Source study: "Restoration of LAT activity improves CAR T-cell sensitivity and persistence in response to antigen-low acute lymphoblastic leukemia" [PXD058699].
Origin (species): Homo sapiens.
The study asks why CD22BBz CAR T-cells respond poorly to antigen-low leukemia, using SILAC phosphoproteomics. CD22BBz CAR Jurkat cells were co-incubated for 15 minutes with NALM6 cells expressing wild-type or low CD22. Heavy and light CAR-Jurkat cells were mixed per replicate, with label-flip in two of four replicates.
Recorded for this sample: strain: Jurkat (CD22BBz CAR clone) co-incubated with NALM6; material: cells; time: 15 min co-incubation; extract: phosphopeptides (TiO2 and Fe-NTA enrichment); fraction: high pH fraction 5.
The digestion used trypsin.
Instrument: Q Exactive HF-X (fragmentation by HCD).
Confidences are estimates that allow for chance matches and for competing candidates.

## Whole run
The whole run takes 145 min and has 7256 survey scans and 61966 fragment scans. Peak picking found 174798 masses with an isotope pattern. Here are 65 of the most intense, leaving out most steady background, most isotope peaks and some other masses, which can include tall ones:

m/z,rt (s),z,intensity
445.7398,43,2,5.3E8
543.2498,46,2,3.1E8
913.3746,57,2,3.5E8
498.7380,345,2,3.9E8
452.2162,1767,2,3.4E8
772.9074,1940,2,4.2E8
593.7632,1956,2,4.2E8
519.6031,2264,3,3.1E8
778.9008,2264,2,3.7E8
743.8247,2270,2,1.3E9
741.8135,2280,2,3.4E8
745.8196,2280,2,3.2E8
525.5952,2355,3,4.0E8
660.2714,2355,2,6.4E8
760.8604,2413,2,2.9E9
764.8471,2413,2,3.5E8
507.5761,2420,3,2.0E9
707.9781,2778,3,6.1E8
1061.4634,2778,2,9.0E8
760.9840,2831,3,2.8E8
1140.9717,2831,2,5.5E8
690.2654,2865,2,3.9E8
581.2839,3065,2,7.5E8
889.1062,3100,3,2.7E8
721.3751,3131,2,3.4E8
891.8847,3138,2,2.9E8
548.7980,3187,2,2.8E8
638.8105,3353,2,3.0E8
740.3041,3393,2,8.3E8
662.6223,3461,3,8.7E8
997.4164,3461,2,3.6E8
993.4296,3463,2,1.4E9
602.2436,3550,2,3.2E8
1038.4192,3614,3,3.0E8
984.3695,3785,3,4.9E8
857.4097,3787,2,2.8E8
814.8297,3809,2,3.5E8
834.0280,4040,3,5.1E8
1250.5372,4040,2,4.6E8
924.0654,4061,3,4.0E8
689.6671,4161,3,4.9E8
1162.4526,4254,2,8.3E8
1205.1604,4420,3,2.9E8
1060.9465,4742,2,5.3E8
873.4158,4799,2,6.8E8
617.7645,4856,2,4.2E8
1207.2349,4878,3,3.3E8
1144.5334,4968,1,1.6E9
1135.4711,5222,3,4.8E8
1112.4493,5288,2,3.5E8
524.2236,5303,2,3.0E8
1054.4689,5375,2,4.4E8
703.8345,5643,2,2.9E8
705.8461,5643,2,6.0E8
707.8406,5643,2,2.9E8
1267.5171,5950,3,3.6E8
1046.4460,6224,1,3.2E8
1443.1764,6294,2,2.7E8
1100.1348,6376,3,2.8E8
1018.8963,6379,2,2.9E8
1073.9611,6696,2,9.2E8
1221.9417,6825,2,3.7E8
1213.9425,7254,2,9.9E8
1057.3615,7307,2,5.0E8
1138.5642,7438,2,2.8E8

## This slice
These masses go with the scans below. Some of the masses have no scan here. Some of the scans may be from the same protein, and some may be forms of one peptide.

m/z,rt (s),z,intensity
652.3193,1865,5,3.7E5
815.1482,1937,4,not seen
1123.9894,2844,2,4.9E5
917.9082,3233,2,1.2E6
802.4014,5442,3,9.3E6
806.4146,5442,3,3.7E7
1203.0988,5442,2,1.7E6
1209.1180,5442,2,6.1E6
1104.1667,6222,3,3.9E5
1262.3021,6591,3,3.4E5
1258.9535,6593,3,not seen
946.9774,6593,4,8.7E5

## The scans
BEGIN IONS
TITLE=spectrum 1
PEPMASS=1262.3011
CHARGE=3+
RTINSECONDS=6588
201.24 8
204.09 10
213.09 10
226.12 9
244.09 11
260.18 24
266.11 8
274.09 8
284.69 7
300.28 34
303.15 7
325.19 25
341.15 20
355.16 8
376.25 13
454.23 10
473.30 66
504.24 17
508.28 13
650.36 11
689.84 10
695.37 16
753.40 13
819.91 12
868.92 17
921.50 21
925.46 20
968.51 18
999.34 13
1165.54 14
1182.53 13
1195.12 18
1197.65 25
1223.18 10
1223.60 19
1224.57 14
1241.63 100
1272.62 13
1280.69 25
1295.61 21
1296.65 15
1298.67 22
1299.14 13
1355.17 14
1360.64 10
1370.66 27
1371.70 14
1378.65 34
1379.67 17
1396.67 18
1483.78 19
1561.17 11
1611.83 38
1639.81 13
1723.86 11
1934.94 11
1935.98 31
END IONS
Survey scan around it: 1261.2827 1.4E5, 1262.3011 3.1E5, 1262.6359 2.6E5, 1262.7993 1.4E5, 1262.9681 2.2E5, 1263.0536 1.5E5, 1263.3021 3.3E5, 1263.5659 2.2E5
Peak labels: 213.09: PD internal | 226.12: QP internal | 244.09: DQ internal | 260.18: b2 | 325.19: PVQ internal | 341.15: PDQ internal | 376.25: y4 | 454.23: PDQI internal | 473.30: y5 | 689.84: b11-H2O 2+ | 753.40: b6 | 819.91: b15-H3PO4 2+ | 868.92: b15 2+ | 921.50: b8-H3PO4 | 925.46: b16 2+ | 968.51: y19 2+ | 1182.53: b9 | 1195.12: y24 2+ | 1197.65: b10-H3PO4 | 1223.60: y12-H2O | 1241.63: y12 | 1272.62: b23 2+ | 1295.61: b10 | 1298.67: b11-H3PO4 | 1370.66: y13 | 1378.65: b11-H2O | 1379.67: b11-NH3 | 1396.67: b11 | 1483.78: y14 | 1611.83: y16 | 1935.98: y19
Interpretation: R[+6.0201]PDQIHS[+79.9663]VYITPGADLPVQGALEPLEEDGQPPGAK[+4.0251] 0.90

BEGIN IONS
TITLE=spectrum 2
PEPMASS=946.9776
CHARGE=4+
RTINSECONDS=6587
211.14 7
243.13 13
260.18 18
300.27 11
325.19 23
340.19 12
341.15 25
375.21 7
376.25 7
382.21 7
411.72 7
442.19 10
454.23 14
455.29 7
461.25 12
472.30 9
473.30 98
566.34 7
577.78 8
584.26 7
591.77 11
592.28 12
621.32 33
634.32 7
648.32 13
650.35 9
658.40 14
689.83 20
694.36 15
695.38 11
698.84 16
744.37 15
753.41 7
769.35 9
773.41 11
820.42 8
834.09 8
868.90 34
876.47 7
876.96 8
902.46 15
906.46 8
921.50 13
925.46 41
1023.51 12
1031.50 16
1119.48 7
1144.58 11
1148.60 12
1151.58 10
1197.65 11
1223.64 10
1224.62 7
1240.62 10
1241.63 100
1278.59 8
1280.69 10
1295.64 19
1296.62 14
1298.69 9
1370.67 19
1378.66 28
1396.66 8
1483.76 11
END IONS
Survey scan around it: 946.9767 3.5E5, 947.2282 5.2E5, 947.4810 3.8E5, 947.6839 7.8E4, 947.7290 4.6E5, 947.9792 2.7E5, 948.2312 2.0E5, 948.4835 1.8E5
The same neutral mass as scan 1, in a different charge state and at about the same time. The peaks in common include scan 1's b11, b15 2+, b16 2+, y4, y5, y12, y13 and y14.
Peak labels: 211.14: LP internal | 243.13: b4-H2O 2+ | 260.18: b2 | 325.19: PVQ internal | 340.19: LEP internal | 341.15: PDQ internal | 375.21: b3 | 376.25: y4 | 382.21: PVQG internal | 411.72: b7-H3PO4 2+ | 454.23: PDQI internal | 461.25: b8-H3PO4 2+ | 473.30: y5 | 584.26: PLEED internal | 591.77: b9 2+ | 592.28: b9 2+ isotope | 621.32: y12 2+ | 648.32: b10 2+ | 689.83: b11-H2O 2+ | 698.84: b11 2+ | 744.37: b20 3+ | 753.41: b6 | 773.41: y8 | 868.90: b15 2+ | 876.47: b16-H3PO4 2+ | 902.46: y9 | 921.50: b8-H3PO4 | 925.46: b16 2+ | 1023.51: b18 2+ | 1031.50: y10 | 1144.58: y11 | 1151.58: b21 2+ | 1197.65: b10-H3PO4 | 1223.64: y12-H2O | 1224.62: y12-NH3 | 1241.63: y12 | 1278.59: b10-NH3 | 1295.64: b10 | 1298.69: b11-H3PO4 | 1370.67: y13 | 1378.66: b11-H2O | 1396.66: b11 | 1483.76: y14
Interpretation: R[+6.0201]PDQIHS[+79.9663]VYITPGADLPVQGALEPLEEDGQPPGAK[+4.0251] 0.99

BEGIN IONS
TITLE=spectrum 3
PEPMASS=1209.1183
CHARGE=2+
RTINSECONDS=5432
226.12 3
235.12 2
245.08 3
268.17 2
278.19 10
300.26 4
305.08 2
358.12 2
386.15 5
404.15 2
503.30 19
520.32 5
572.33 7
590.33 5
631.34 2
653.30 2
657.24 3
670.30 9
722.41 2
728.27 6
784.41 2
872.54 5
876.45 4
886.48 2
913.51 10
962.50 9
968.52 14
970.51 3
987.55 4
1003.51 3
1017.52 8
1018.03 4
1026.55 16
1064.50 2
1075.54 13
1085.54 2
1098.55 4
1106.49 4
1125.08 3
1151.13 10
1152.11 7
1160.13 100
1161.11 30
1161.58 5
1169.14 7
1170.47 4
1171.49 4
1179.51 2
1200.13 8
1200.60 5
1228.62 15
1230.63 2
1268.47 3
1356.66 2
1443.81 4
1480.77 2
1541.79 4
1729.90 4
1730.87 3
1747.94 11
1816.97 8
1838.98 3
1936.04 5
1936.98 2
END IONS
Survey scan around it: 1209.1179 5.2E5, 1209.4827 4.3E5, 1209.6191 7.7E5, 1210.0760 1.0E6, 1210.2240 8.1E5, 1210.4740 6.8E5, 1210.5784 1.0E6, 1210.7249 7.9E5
Peak labels: 226.12: PQ internal | 268.17: b3 | 278.19: y2 | 503.30: y4 | 572.33: y5-H3PO4 | 670.30: y5 | 722.41: y13-H3PO4 2+ | 784.41: y7-H3PO4 | 876.45: b9 | 913.51: y17-H3PO4 2+ | 962.50: y17 2+ | 1026.55: y19-H3PO4 2+ | 1075.54: y19 2+ | 1125.08: y20 2+ | 1160.13: p-H3PO4 2+ | 1200.13: p-H2O 2+ | 1200.60: p-NH3 2+ | 1443.81: y13-H3PO4 | 1541.79: y13 | 1747.94: b17 | 1816.97: b18-H3PO4
Interpretation: APVPEPGLDLSLSPR[+6.0201]PDS[+79.9663]PQPR[+6.0201] 0.90

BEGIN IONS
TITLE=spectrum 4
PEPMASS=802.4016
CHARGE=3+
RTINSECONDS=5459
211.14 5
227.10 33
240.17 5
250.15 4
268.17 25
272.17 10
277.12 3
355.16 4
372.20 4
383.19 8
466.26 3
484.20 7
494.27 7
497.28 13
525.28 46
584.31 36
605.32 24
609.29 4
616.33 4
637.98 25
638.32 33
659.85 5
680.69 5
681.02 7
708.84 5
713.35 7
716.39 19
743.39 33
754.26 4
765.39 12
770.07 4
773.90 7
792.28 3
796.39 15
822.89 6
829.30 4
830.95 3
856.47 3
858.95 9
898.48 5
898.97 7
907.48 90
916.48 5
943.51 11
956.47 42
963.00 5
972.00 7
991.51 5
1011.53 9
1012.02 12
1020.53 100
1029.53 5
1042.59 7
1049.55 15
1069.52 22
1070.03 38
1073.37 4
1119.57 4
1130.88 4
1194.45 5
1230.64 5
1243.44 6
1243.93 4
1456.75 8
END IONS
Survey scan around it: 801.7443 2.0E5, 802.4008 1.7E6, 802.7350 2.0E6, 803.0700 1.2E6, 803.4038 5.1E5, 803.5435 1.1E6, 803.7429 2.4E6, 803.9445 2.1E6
Relative to scan 3, the neutral mass is about 12.04 Da lighter. The peaks in common include that scan's b3. Moved by the same mass, divided by the ion's charge: that scan's y17 2+ to 956.47, y19 2+ to 1069.52.
Peak labels: 227.10: PE internal | 240.17: a3 | 250.15: b3-H2O | 268.17: b3 | 272.17: y2 | 383.19: PGLD internal | 494.27: b5 | 497.28: y4 | 525.28: y9 2+ | 584.31: y5 | 609.29: PEPGLD internal | 616.33: y11-H3PO4 2+ | 659.85: y12-H3PO4 2+ | 708.84: y12 2+ | 713.35: y19 3+ | 716.39: y13-H3PO4 2+ | 773.90: y14-H3PO4 2+ | 796.39: y7 | 822.89: y14 2+ | 858.95: y16-H3PO4 2+ | 907.48: y17-H3PO4 2+ | 956.47: y17 2+ | 972.00: y18-H3PO4 2+ | 1020.53: y19-H3PO4 2+ | 1049.55: y9 | 1069.52: y19 2+ | 1070.03: y19 2+ isotope
Interpretation: APVPEPGLDLSLS[+79.9663]PRPDSPQPR 0.95

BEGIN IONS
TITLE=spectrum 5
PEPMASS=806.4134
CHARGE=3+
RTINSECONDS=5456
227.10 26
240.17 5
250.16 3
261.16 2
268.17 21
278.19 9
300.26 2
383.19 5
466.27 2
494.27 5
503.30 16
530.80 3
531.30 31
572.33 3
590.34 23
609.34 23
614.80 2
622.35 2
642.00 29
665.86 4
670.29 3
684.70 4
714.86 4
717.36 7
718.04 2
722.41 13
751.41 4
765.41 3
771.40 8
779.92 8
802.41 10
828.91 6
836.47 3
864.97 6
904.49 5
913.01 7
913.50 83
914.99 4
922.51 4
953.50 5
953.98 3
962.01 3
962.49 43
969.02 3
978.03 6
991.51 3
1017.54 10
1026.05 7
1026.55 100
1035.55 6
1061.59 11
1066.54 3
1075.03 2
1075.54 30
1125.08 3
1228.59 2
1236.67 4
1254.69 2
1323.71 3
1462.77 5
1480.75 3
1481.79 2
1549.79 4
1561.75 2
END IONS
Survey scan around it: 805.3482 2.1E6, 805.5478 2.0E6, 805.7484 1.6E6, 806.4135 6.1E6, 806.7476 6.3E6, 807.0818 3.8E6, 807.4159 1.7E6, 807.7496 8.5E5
Same neutral mass as scan 3, in a different charge state and at about the same time. A modification may sit on another residue here, which would move the fragments between the two sites. Shared peaks include that scan's b3, y2, y4, y17 2+, y19 2+ and y20 2+.
Peak labels: 227.10: PE internal | 240.17: a3 | 250.16: b3-H2O | 261.16: y2-NH3 | 268.17: b3 | 278.19: y2 | 383.19: PGLD internal | 503.30: y4 | 531.30: y9 2+ | 572.33: y5-H2O | 590.34: y5 | 614.80: y10 2+ | 622.35: y11-H3PO4 2+ | 665.86: y12-H3PO4 2+ | 714.86: y12 2+ | 717.36: y19 3+ | 722.41: y13-H3PO4 2+ | 771.40: y13 2+ | 779.92: y14-H3PO4 2+ | 802.41: y7 | 828.91: y14 2+ | 836.47: y15-H3PO4 2+ | 864.97: y16-H3PO4 2+ | 913.50: y17-H3PO4 2+ | 953.98: y17-NH3 2+ | 962.49: y17 2+ | 978.03: y18-H3PO4 2+ | 1026.55: y19-H3PO4 2+ | 1061.59: y9 | 1066.54: y19-H2O 2+ | 1075.54: y19 2+ | 1125.08: y20 2+ | 1228.59: y10
Interpretation: APVPEPGLDLSLS[+79.9663]PR[+6.0201]PDSPQPR[+6.0201] 0.99

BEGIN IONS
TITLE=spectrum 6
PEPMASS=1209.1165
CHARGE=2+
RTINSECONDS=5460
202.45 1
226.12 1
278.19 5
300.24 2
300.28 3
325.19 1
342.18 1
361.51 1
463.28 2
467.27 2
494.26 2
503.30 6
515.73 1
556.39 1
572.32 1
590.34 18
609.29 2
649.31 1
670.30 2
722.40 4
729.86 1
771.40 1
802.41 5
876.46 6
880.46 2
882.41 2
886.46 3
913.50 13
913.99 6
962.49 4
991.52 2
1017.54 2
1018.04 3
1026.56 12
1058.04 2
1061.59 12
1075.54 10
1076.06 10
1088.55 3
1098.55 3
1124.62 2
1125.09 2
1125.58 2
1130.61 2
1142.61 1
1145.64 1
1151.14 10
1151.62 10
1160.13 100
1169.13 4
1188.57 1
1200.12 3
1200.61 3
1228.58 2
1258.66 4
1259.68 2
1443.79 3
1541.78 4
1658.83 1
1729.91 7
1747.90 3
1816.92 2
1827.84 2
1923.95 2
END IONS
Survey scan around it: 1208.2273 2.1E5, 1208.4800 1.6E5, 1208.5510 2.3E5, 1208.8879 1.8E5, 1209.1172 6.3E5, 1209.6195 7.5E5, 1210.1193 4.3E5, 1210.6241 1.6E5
Same neutral mass as scan 5, at another charge and at about the same time. The peaks in common include scan 5's y5, y7, y9, y10, y13 2+, y17 2+, y19 2+ and y20 2+.
Peak labels: 226.12: PQ internal | 278.19: y2 | 494.26: b5 | 503.30: y4 | 572.32: y5-H2O | 590.34: y5 | 609.29: PEPGLD internal | 722.40: y13-H3PO4 2+ | 771.40: y13 2+ | 802.41: y7 | 876.46: b9 | 913.50: y17-H3PO4 2+ | 962.49: y17 2+ | 1026.56: y19-H3PO4 2+ | 1061.59: y9 | 1075.54: y19 2+ | 1076.06: y20-H3PO4 2+ | 1124.62: y21-H3PO4 2+ | 1125.09: y20 2+ | 1130.61: y10-H3PO4 | 1160.13: p-H3PO4 2+ | 1200.12: p-H2O 2+ | 1200.61: p-NH3 2+ | 1228.58: y10 | 1258.66: b13-H3PO4 | 1443.79: y13-H3PO4 | 1541.78: y13 | 1729.91: b17-H3PO4 | 1816.92: b18-H3PO4 | 1923.95: y17
Interpretation: APVPEPGLDLSLS[+79.9663]PR[+6.0201]PDSPQPR[+6.0201] 0.98

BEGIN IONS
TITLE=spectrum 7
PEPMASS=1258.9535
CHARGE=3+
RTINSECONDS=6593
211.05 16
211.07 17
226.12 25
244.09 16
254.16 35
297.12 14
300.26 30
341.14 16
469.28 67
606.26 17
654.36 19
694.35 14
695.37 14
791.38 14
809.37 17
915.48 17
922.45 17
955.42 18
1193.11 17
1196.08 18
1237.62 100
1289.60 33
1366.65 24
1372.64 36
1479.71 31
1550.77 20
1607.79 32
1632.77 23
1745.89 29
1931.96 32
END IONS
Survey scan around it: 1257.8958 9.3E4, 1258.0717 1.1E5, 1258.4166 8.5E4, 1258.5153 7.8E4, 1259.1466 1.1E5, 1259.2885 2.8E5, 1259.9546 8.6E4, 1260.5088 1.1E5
Peak labels: 226.12: QP internal | 244.09: DQ internal | 254.16: b2 | 341.14: PDQ internal | 469.28: y5 | 654.36: y7 | 695.37: b12-H3PO4 2+ | 915.48: b8-H3PO4 | 922.45: b16 2+ | 1193.11: y24 2+ | 1196.08: b22-H2O 2+ | 1237.62: y12 | 1289.60: b10 | 1366.65: y13 | 1372.64: b11-H2O | 1479.71: y14 | 1550.77: y15 | 1607.79: y16 | 1745.89: b16-H3PO4 | 1931.96: y19
Interpretation: RPDQIHS[+79.9663]VYITPGADLPVQGALEPLEEDGQPPGAK 0.85

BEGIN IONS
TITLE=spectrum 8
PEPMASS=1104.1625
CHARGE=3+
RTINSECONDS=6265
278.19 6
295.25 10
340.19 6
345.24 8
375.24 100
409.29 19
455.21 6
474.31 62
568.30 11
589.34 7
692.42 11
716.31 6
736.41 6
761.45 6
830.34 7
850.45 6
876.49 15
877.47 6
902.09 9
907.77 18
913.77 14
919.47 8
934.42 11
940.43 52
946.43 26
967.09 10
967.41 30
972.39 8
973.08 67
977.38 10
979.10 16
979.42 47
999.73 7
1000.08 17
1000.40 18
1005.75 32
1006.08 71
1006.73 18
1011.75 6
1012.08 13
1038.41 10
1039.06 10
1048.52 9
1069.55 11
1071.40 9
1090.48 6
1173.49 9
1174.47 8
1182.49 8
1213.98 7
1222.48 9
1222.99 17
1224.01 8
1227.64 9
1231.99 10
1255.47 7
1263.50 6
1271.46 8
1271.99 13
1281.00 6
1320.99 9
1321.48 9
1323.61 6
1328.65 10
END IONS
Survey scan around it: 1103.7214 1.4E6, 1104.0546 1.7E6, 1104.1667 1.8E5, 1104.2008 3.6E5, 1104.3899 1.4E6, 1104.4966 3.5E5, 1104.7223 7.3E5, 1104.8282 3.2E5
Peak labels: no ion series assigned
Interpretation: unassigned

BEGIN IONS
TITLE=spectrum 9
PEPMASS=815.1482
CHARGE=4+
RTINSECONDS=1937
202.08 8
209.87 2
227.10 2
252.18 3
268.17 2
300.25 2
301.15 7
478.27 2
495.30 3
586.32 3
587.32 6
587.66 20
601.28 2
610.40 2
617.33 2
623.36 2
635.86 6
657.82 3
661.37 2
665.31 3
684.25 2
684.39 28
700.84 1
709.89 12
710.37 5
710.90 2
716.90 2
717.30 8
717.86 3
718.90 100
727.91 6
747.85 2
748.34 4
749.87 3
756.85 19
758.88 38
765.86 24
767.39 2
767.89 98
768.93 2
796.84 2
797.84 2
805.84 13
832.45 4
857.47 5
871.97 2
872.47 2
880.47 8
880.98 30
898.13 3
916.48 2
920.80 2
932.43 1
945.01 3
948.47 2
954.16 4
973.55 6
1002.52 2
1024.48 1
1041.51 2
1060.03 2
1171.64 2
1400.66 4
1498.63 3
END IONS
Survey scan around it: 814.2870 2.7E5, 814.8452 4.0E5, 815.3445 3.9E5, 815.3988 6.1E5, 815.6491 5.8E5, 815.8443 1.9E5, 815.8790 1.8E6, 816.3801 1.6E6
Peak labels: 202.08: b2 | 252.18: y2 | 301.15: b3 | 478.27: y4 | 587.66: y15 3+ | 610.40: y5 | 710.90: y12 2+ | 832.45: y14 2+ | 871.97: y15-H2O 2+ | 872.47: y15-NH3 2+ | 880.98: y15 2+ | 916.48: y16 2+ | 945.01: y17 2+ | 973.55: y8
Interpretation: SNVVS[+79.9663]PTK[+4.0251]NEDNGAPENSVEK[+4.0251]PHEK[+4.0251]PEAR[+6.0201] 0.85

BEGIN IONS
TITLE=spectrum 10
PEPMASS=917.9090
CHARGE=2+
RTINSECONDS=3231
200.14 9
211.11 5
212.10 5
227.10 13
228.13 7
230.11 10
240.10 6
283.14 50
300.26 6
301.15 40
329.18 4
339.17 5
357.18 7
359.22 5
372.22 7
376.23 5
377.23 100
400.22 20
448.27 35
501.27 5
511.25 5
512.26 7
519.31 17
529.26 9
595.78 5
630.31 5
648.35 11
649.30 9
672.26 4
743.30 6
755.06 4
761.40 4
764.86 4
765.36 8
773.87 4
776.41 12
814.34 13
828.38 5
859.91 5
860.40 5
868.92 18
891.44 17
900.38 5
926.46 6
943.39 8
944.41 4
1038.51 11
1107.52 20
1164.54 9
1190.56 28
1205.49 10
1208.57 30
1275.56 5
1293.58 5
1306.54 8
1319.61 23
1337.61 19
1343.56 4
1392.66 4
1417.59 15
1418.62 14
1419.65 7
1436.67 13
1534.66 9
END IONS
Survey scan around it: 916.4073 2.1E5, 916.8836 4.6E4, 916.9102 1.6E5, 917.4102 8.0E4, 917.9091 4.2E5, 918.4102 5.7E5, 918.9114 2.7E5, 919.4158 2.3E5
Peak labels: 200.14: QV-CO internal | 212.10: TQ-H2O internal | 227.10: PE internal | 228.13: QV internal | 230.11: TQ internal | 283.14: b3-H2O | 301.15: b3 | 329.18: TQV internal | 339.17: QVE-H2O internal | 357.18: QVE internal | 359.22: y3-H2O | 372.22: a4 | 377.23: y3 | 400.22: b4 | 448.27: y4 | 501.27: a5 | 511.25: b5-H2O | 519.31: y5 | 529.26: b5 | 630.31: b6 | 648.35: y6 | 776.41: y7 | 868.92: p-H3PO4 2+ | 891.44: y8 | 1038.51: y9 | 1107.52: y10-H3PO4 | 1205.49: y10 | 1208.57: y11-H3PO4 | 1306.54: y11 | 1337.61: y12-H3PO4 | 1417.59: y12-H2O | 1436.67: y13-H3PO4 | 1534.66: y13
Interpretation: ATQVETS[+79.9663]FDQEAAPEK[+4.0251] 0.99

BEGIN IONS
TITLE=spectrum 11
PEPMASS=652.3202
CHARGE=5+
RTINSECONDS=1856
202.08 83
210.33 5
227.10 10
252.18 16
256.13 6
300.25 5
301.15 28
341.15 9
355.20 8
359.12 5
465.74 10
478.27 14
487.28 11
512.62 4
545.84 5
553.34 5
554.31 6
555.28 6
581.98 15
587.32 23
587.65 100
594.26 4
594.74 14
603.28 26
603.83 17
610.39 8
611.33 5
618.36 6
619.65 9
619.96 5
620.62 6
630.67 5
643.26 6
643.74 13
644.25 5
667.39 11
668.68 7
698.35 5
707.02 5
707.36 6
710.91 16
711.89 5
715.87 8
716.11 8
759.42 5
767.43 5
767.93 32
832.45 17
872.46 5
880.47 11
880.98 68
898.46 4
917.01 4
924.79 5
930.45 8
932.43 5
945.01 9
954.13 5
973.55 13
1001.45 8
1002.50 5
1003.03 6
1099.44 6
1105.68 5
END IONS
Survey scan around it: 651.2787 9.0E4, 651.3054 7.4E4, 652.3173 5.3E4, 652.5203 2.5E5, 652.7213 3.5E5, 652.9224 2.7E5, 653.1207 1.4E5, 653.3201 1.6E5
Same neutral mass as scan 9, at another charge. The peaks in common include scan 9's y4, y5, y8, y12 2+, y14 2+, y15 2+, y15 3+ and y17 2+.
Peak labels: 202.08: b2 | 227.10: PE internal | 252.18: y2 | 301.15: b3 | 341.15: PEN internal | 359.12: NED internal | 478.27: y4 | 487.28: y8 2+ | 553.34: y9 2+ | 587.65: y15 3+ | 610.39: y5 | 611.33: y16 3+ | 667.39: y11 2+ | 710.91: y12 2+ | 759.42: y13-NH3 2+ | 767.93: y13 2+ | 832.45: y14 2+ | 872.46: y15-NH3 2+ | 880.98: y15 2+ | 945.01: y17 2+ | 973.55: y8
Interpretation: SNVVS[+79.9663]PTK[+4.0251]NEDNGAPENSVEK[+4.0251]PHEK[+4.0251]PEAR[+6.0201] 0.80; else SNVVSPT[+79.9663]K[+4.0251]NEDNGAPENSVEK[+4.0251]PHEK[+4.0251]PEAR[+6.0201] 0.05
Too few site-determining ions to place the modification firmly.

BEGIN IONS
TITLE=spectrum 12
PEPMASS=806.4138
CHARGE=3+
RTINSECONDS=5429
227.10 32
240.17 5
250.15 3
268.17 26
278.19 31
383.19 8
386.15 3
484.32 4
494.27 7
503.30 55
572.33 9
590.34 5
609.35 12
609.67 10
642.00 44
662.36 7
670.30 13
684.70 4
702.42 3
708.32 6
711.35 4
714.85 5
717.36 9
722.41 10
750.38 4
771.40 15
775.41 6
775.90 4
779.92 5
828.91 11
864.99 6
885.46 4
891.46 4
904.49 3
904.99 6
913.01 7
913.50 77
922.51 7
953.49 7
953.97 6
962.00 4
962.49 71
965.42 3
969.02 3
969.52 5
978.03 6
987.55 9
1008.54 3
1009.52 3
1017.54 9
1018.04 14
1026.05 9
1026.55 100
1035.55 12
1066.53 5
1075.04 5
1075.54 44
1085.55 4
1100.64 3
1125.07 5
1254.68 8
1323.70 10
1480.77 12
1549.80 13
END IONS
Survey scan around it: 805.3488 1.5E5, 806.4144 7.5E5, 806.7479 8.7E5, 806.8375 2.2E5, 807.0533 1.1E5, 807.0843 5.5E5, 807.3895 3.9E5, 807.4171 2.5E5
Same neutral mass as scan 6, at another charge. A modification may sit on another residue here, which would move the fragments between the two sites. Shared peaks include that scan's y2, y4, y13 2+, y17 2+, y19 2+ and y20 2+.
Peak labels: 227.10: PE internal | 240.17: a3 | 250.15: b3-H2O | 268.17: b3 | 278.19: y2 | 383.19: PGLD internal | 503.30: y4 | 572.33: y5-H3PO4 | 670.30: y5 | 714.85: y12 2+ | 717.36: y19 3+ | 722.41: y13-H3PO4 2+ | 750.38: y20 3+ | 771.40: y13 2+ | 779.92: y14-H3PO4 2+ | 828.91: y14 2+ | 885.46: y15 2+ | 913.50: y17-H3PO4 2+ | 953.49: y17-H2O 2+ | 953.97: y17-NH3 2+ | 962.49: y17 2+ | 978.03: y18-H3PO4 2+ | 1026.55: y19-H3PO4 2+ | 1066.53: y19-H2O 2+ | 1075.54: y19 2+ | 1125.07: y20 2+
Interpretation: APVPEPGLDLSLSPR[+6.0201]PDS[+79.9663]PQPR[+6.0201] 0.90; else APVPEPGLDLSLS[+79.9663]PR[+6.0201]PDSPQPR[+6.0201] 0.05
Too few site-determining ions to place the modification firmly.

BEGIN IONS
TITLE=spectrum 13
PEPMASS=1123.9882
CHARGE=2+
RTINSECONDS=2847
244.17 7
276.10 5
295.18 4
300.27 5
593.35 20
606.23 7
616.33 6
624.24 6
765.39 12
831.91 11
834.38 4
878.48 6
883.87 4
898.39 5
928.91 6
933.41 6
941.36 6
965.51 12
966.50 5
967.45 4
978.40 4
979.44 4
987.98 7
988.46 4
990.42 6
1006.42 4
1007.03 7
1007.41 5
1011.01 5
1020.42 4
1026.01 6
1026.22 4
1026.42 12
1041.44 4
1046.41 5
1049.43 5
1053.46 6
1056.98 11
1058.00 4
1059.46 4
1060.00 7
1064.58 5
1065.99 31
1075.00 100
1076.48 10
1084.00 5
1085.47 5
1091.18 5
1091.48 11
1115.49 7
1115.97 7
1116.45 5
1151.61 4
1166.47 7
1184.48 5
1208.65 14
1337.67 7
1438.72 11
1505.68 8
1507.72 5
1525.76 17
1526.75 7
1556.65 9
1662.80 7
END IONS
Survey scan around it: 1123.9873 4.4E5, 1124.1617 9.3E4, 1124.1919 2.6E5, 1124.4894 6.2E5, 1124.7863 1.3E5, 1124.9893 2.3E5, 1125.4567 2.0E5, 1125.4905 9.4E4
Peak labels: 295.18: y2 | 593.35: y5 | 624.24: b7-H3PO4 | 765.39: y7 | 831.91: y16 2+ | 878.48: y8 | 941.36: b10-H3PO4 | 965.51: y9 | 987.98: y20-H2O 2+ | 988.46: y20-NH3 2+ | 1064.58: y10 | 1075.00: p-H3PO4 2+ | 1115.49: p-NH3 2+ | 1151.61: y11 | 1184.48: b13-H3PO4 | 1208.65: y12 | 1337.67: y13 | 1438.72: y14 | 1507.72: y15-H2O | 1525.76: y15 | 1556.65: b17-H3PO4 | 1662.80: y16
Interpretation: S[+79.9663]SGGSEHSTEGSVSLGDGQLNR[+6.0201] 0.60; else SSGGS[+79.9663]EHSTEGSVSLGDGQLNR[+6.0201] 0.20; else SS[+79.9663]GGSEHSTEGSVSLGDGQLNR[+6.0201] 0.15
Too few site-determining ions to place the modification firmly.

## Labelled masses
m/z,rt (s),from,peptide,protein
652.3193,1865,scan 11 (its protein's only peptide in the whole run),SNVVS[+79.9663]PTK[+4.0251]NEDNGAPENSVEK[+4.0251]PHEK[+4.0251]PEAR[+6.0201] (site uncertain),LARP4 (rests on one peptide)
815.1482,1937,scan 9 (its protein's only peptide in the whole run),SNVVS[+79.9663]PTK[+4.0251]NEDNGAPENSVEK[+4.0251]PHEK[+4.0251]PEAR[+6.0201],LARP4 (rests on one peptide)
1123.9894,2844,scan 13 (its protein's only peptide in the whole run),S[+79.9663]SGGSEHSTEGSVSLGDGQLNR[+6.0201] (site uncertain),LARP4 (rests on one peptide)
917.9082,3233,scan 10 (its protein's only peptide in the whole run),ATQVETS[+79.9663]FDQEAAPEK[+4.0251],ZBTB5 (rests on one peptide)
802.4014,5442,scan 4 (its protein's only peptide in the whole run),APVPEPGLDLSLS[+79.9663]PRPDSPQPR,PPP1R35 (rests on one peptide)
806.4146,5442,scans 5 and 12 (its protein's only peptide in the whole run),APVPEPGLDLSLS[+79.9663]PR[+6.0201]PDSPQPR[+6.0201],PPP1R35 (rests on one peptide)
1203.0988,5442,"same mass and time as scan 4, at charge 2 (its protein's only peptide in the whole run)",APVPEPGLDLSLS[+79.9663]PRPDSPQPR,PPP1R35 (rests on one peptide)
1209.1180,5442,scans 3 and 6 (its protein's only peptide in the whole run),APVPEPGLDLSLS[+79.9663]PR[+6.0201]PDSPQPR[+6.0201],PPP1R35 (rests on one peptide)
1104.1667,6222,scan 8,no label,-
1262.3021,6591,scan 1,R[+6.0201]PDQIHS[+79.9663]VYITPGADLPVQGALEPLEEDGQPPGAK[+4.0251],MYO9B
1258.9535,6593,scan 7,RPDQIHS[+79.9663]VYITPGADLPVQGALEPLEEDGQPPGAK,MYO9B
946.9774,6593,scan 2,R[+6.0201]PDQIHS[+79.9663]VYITPGADLPVQGALEPLEEDGQPPGAK[+4.0251],MYO9B

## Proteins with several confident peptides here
- Scans 9, 11 and 13: 2 peptides of La-related protein 4 (LARP4, Q71RC2). These scans cover residues 381-402 and 643-671 of its 724 residues.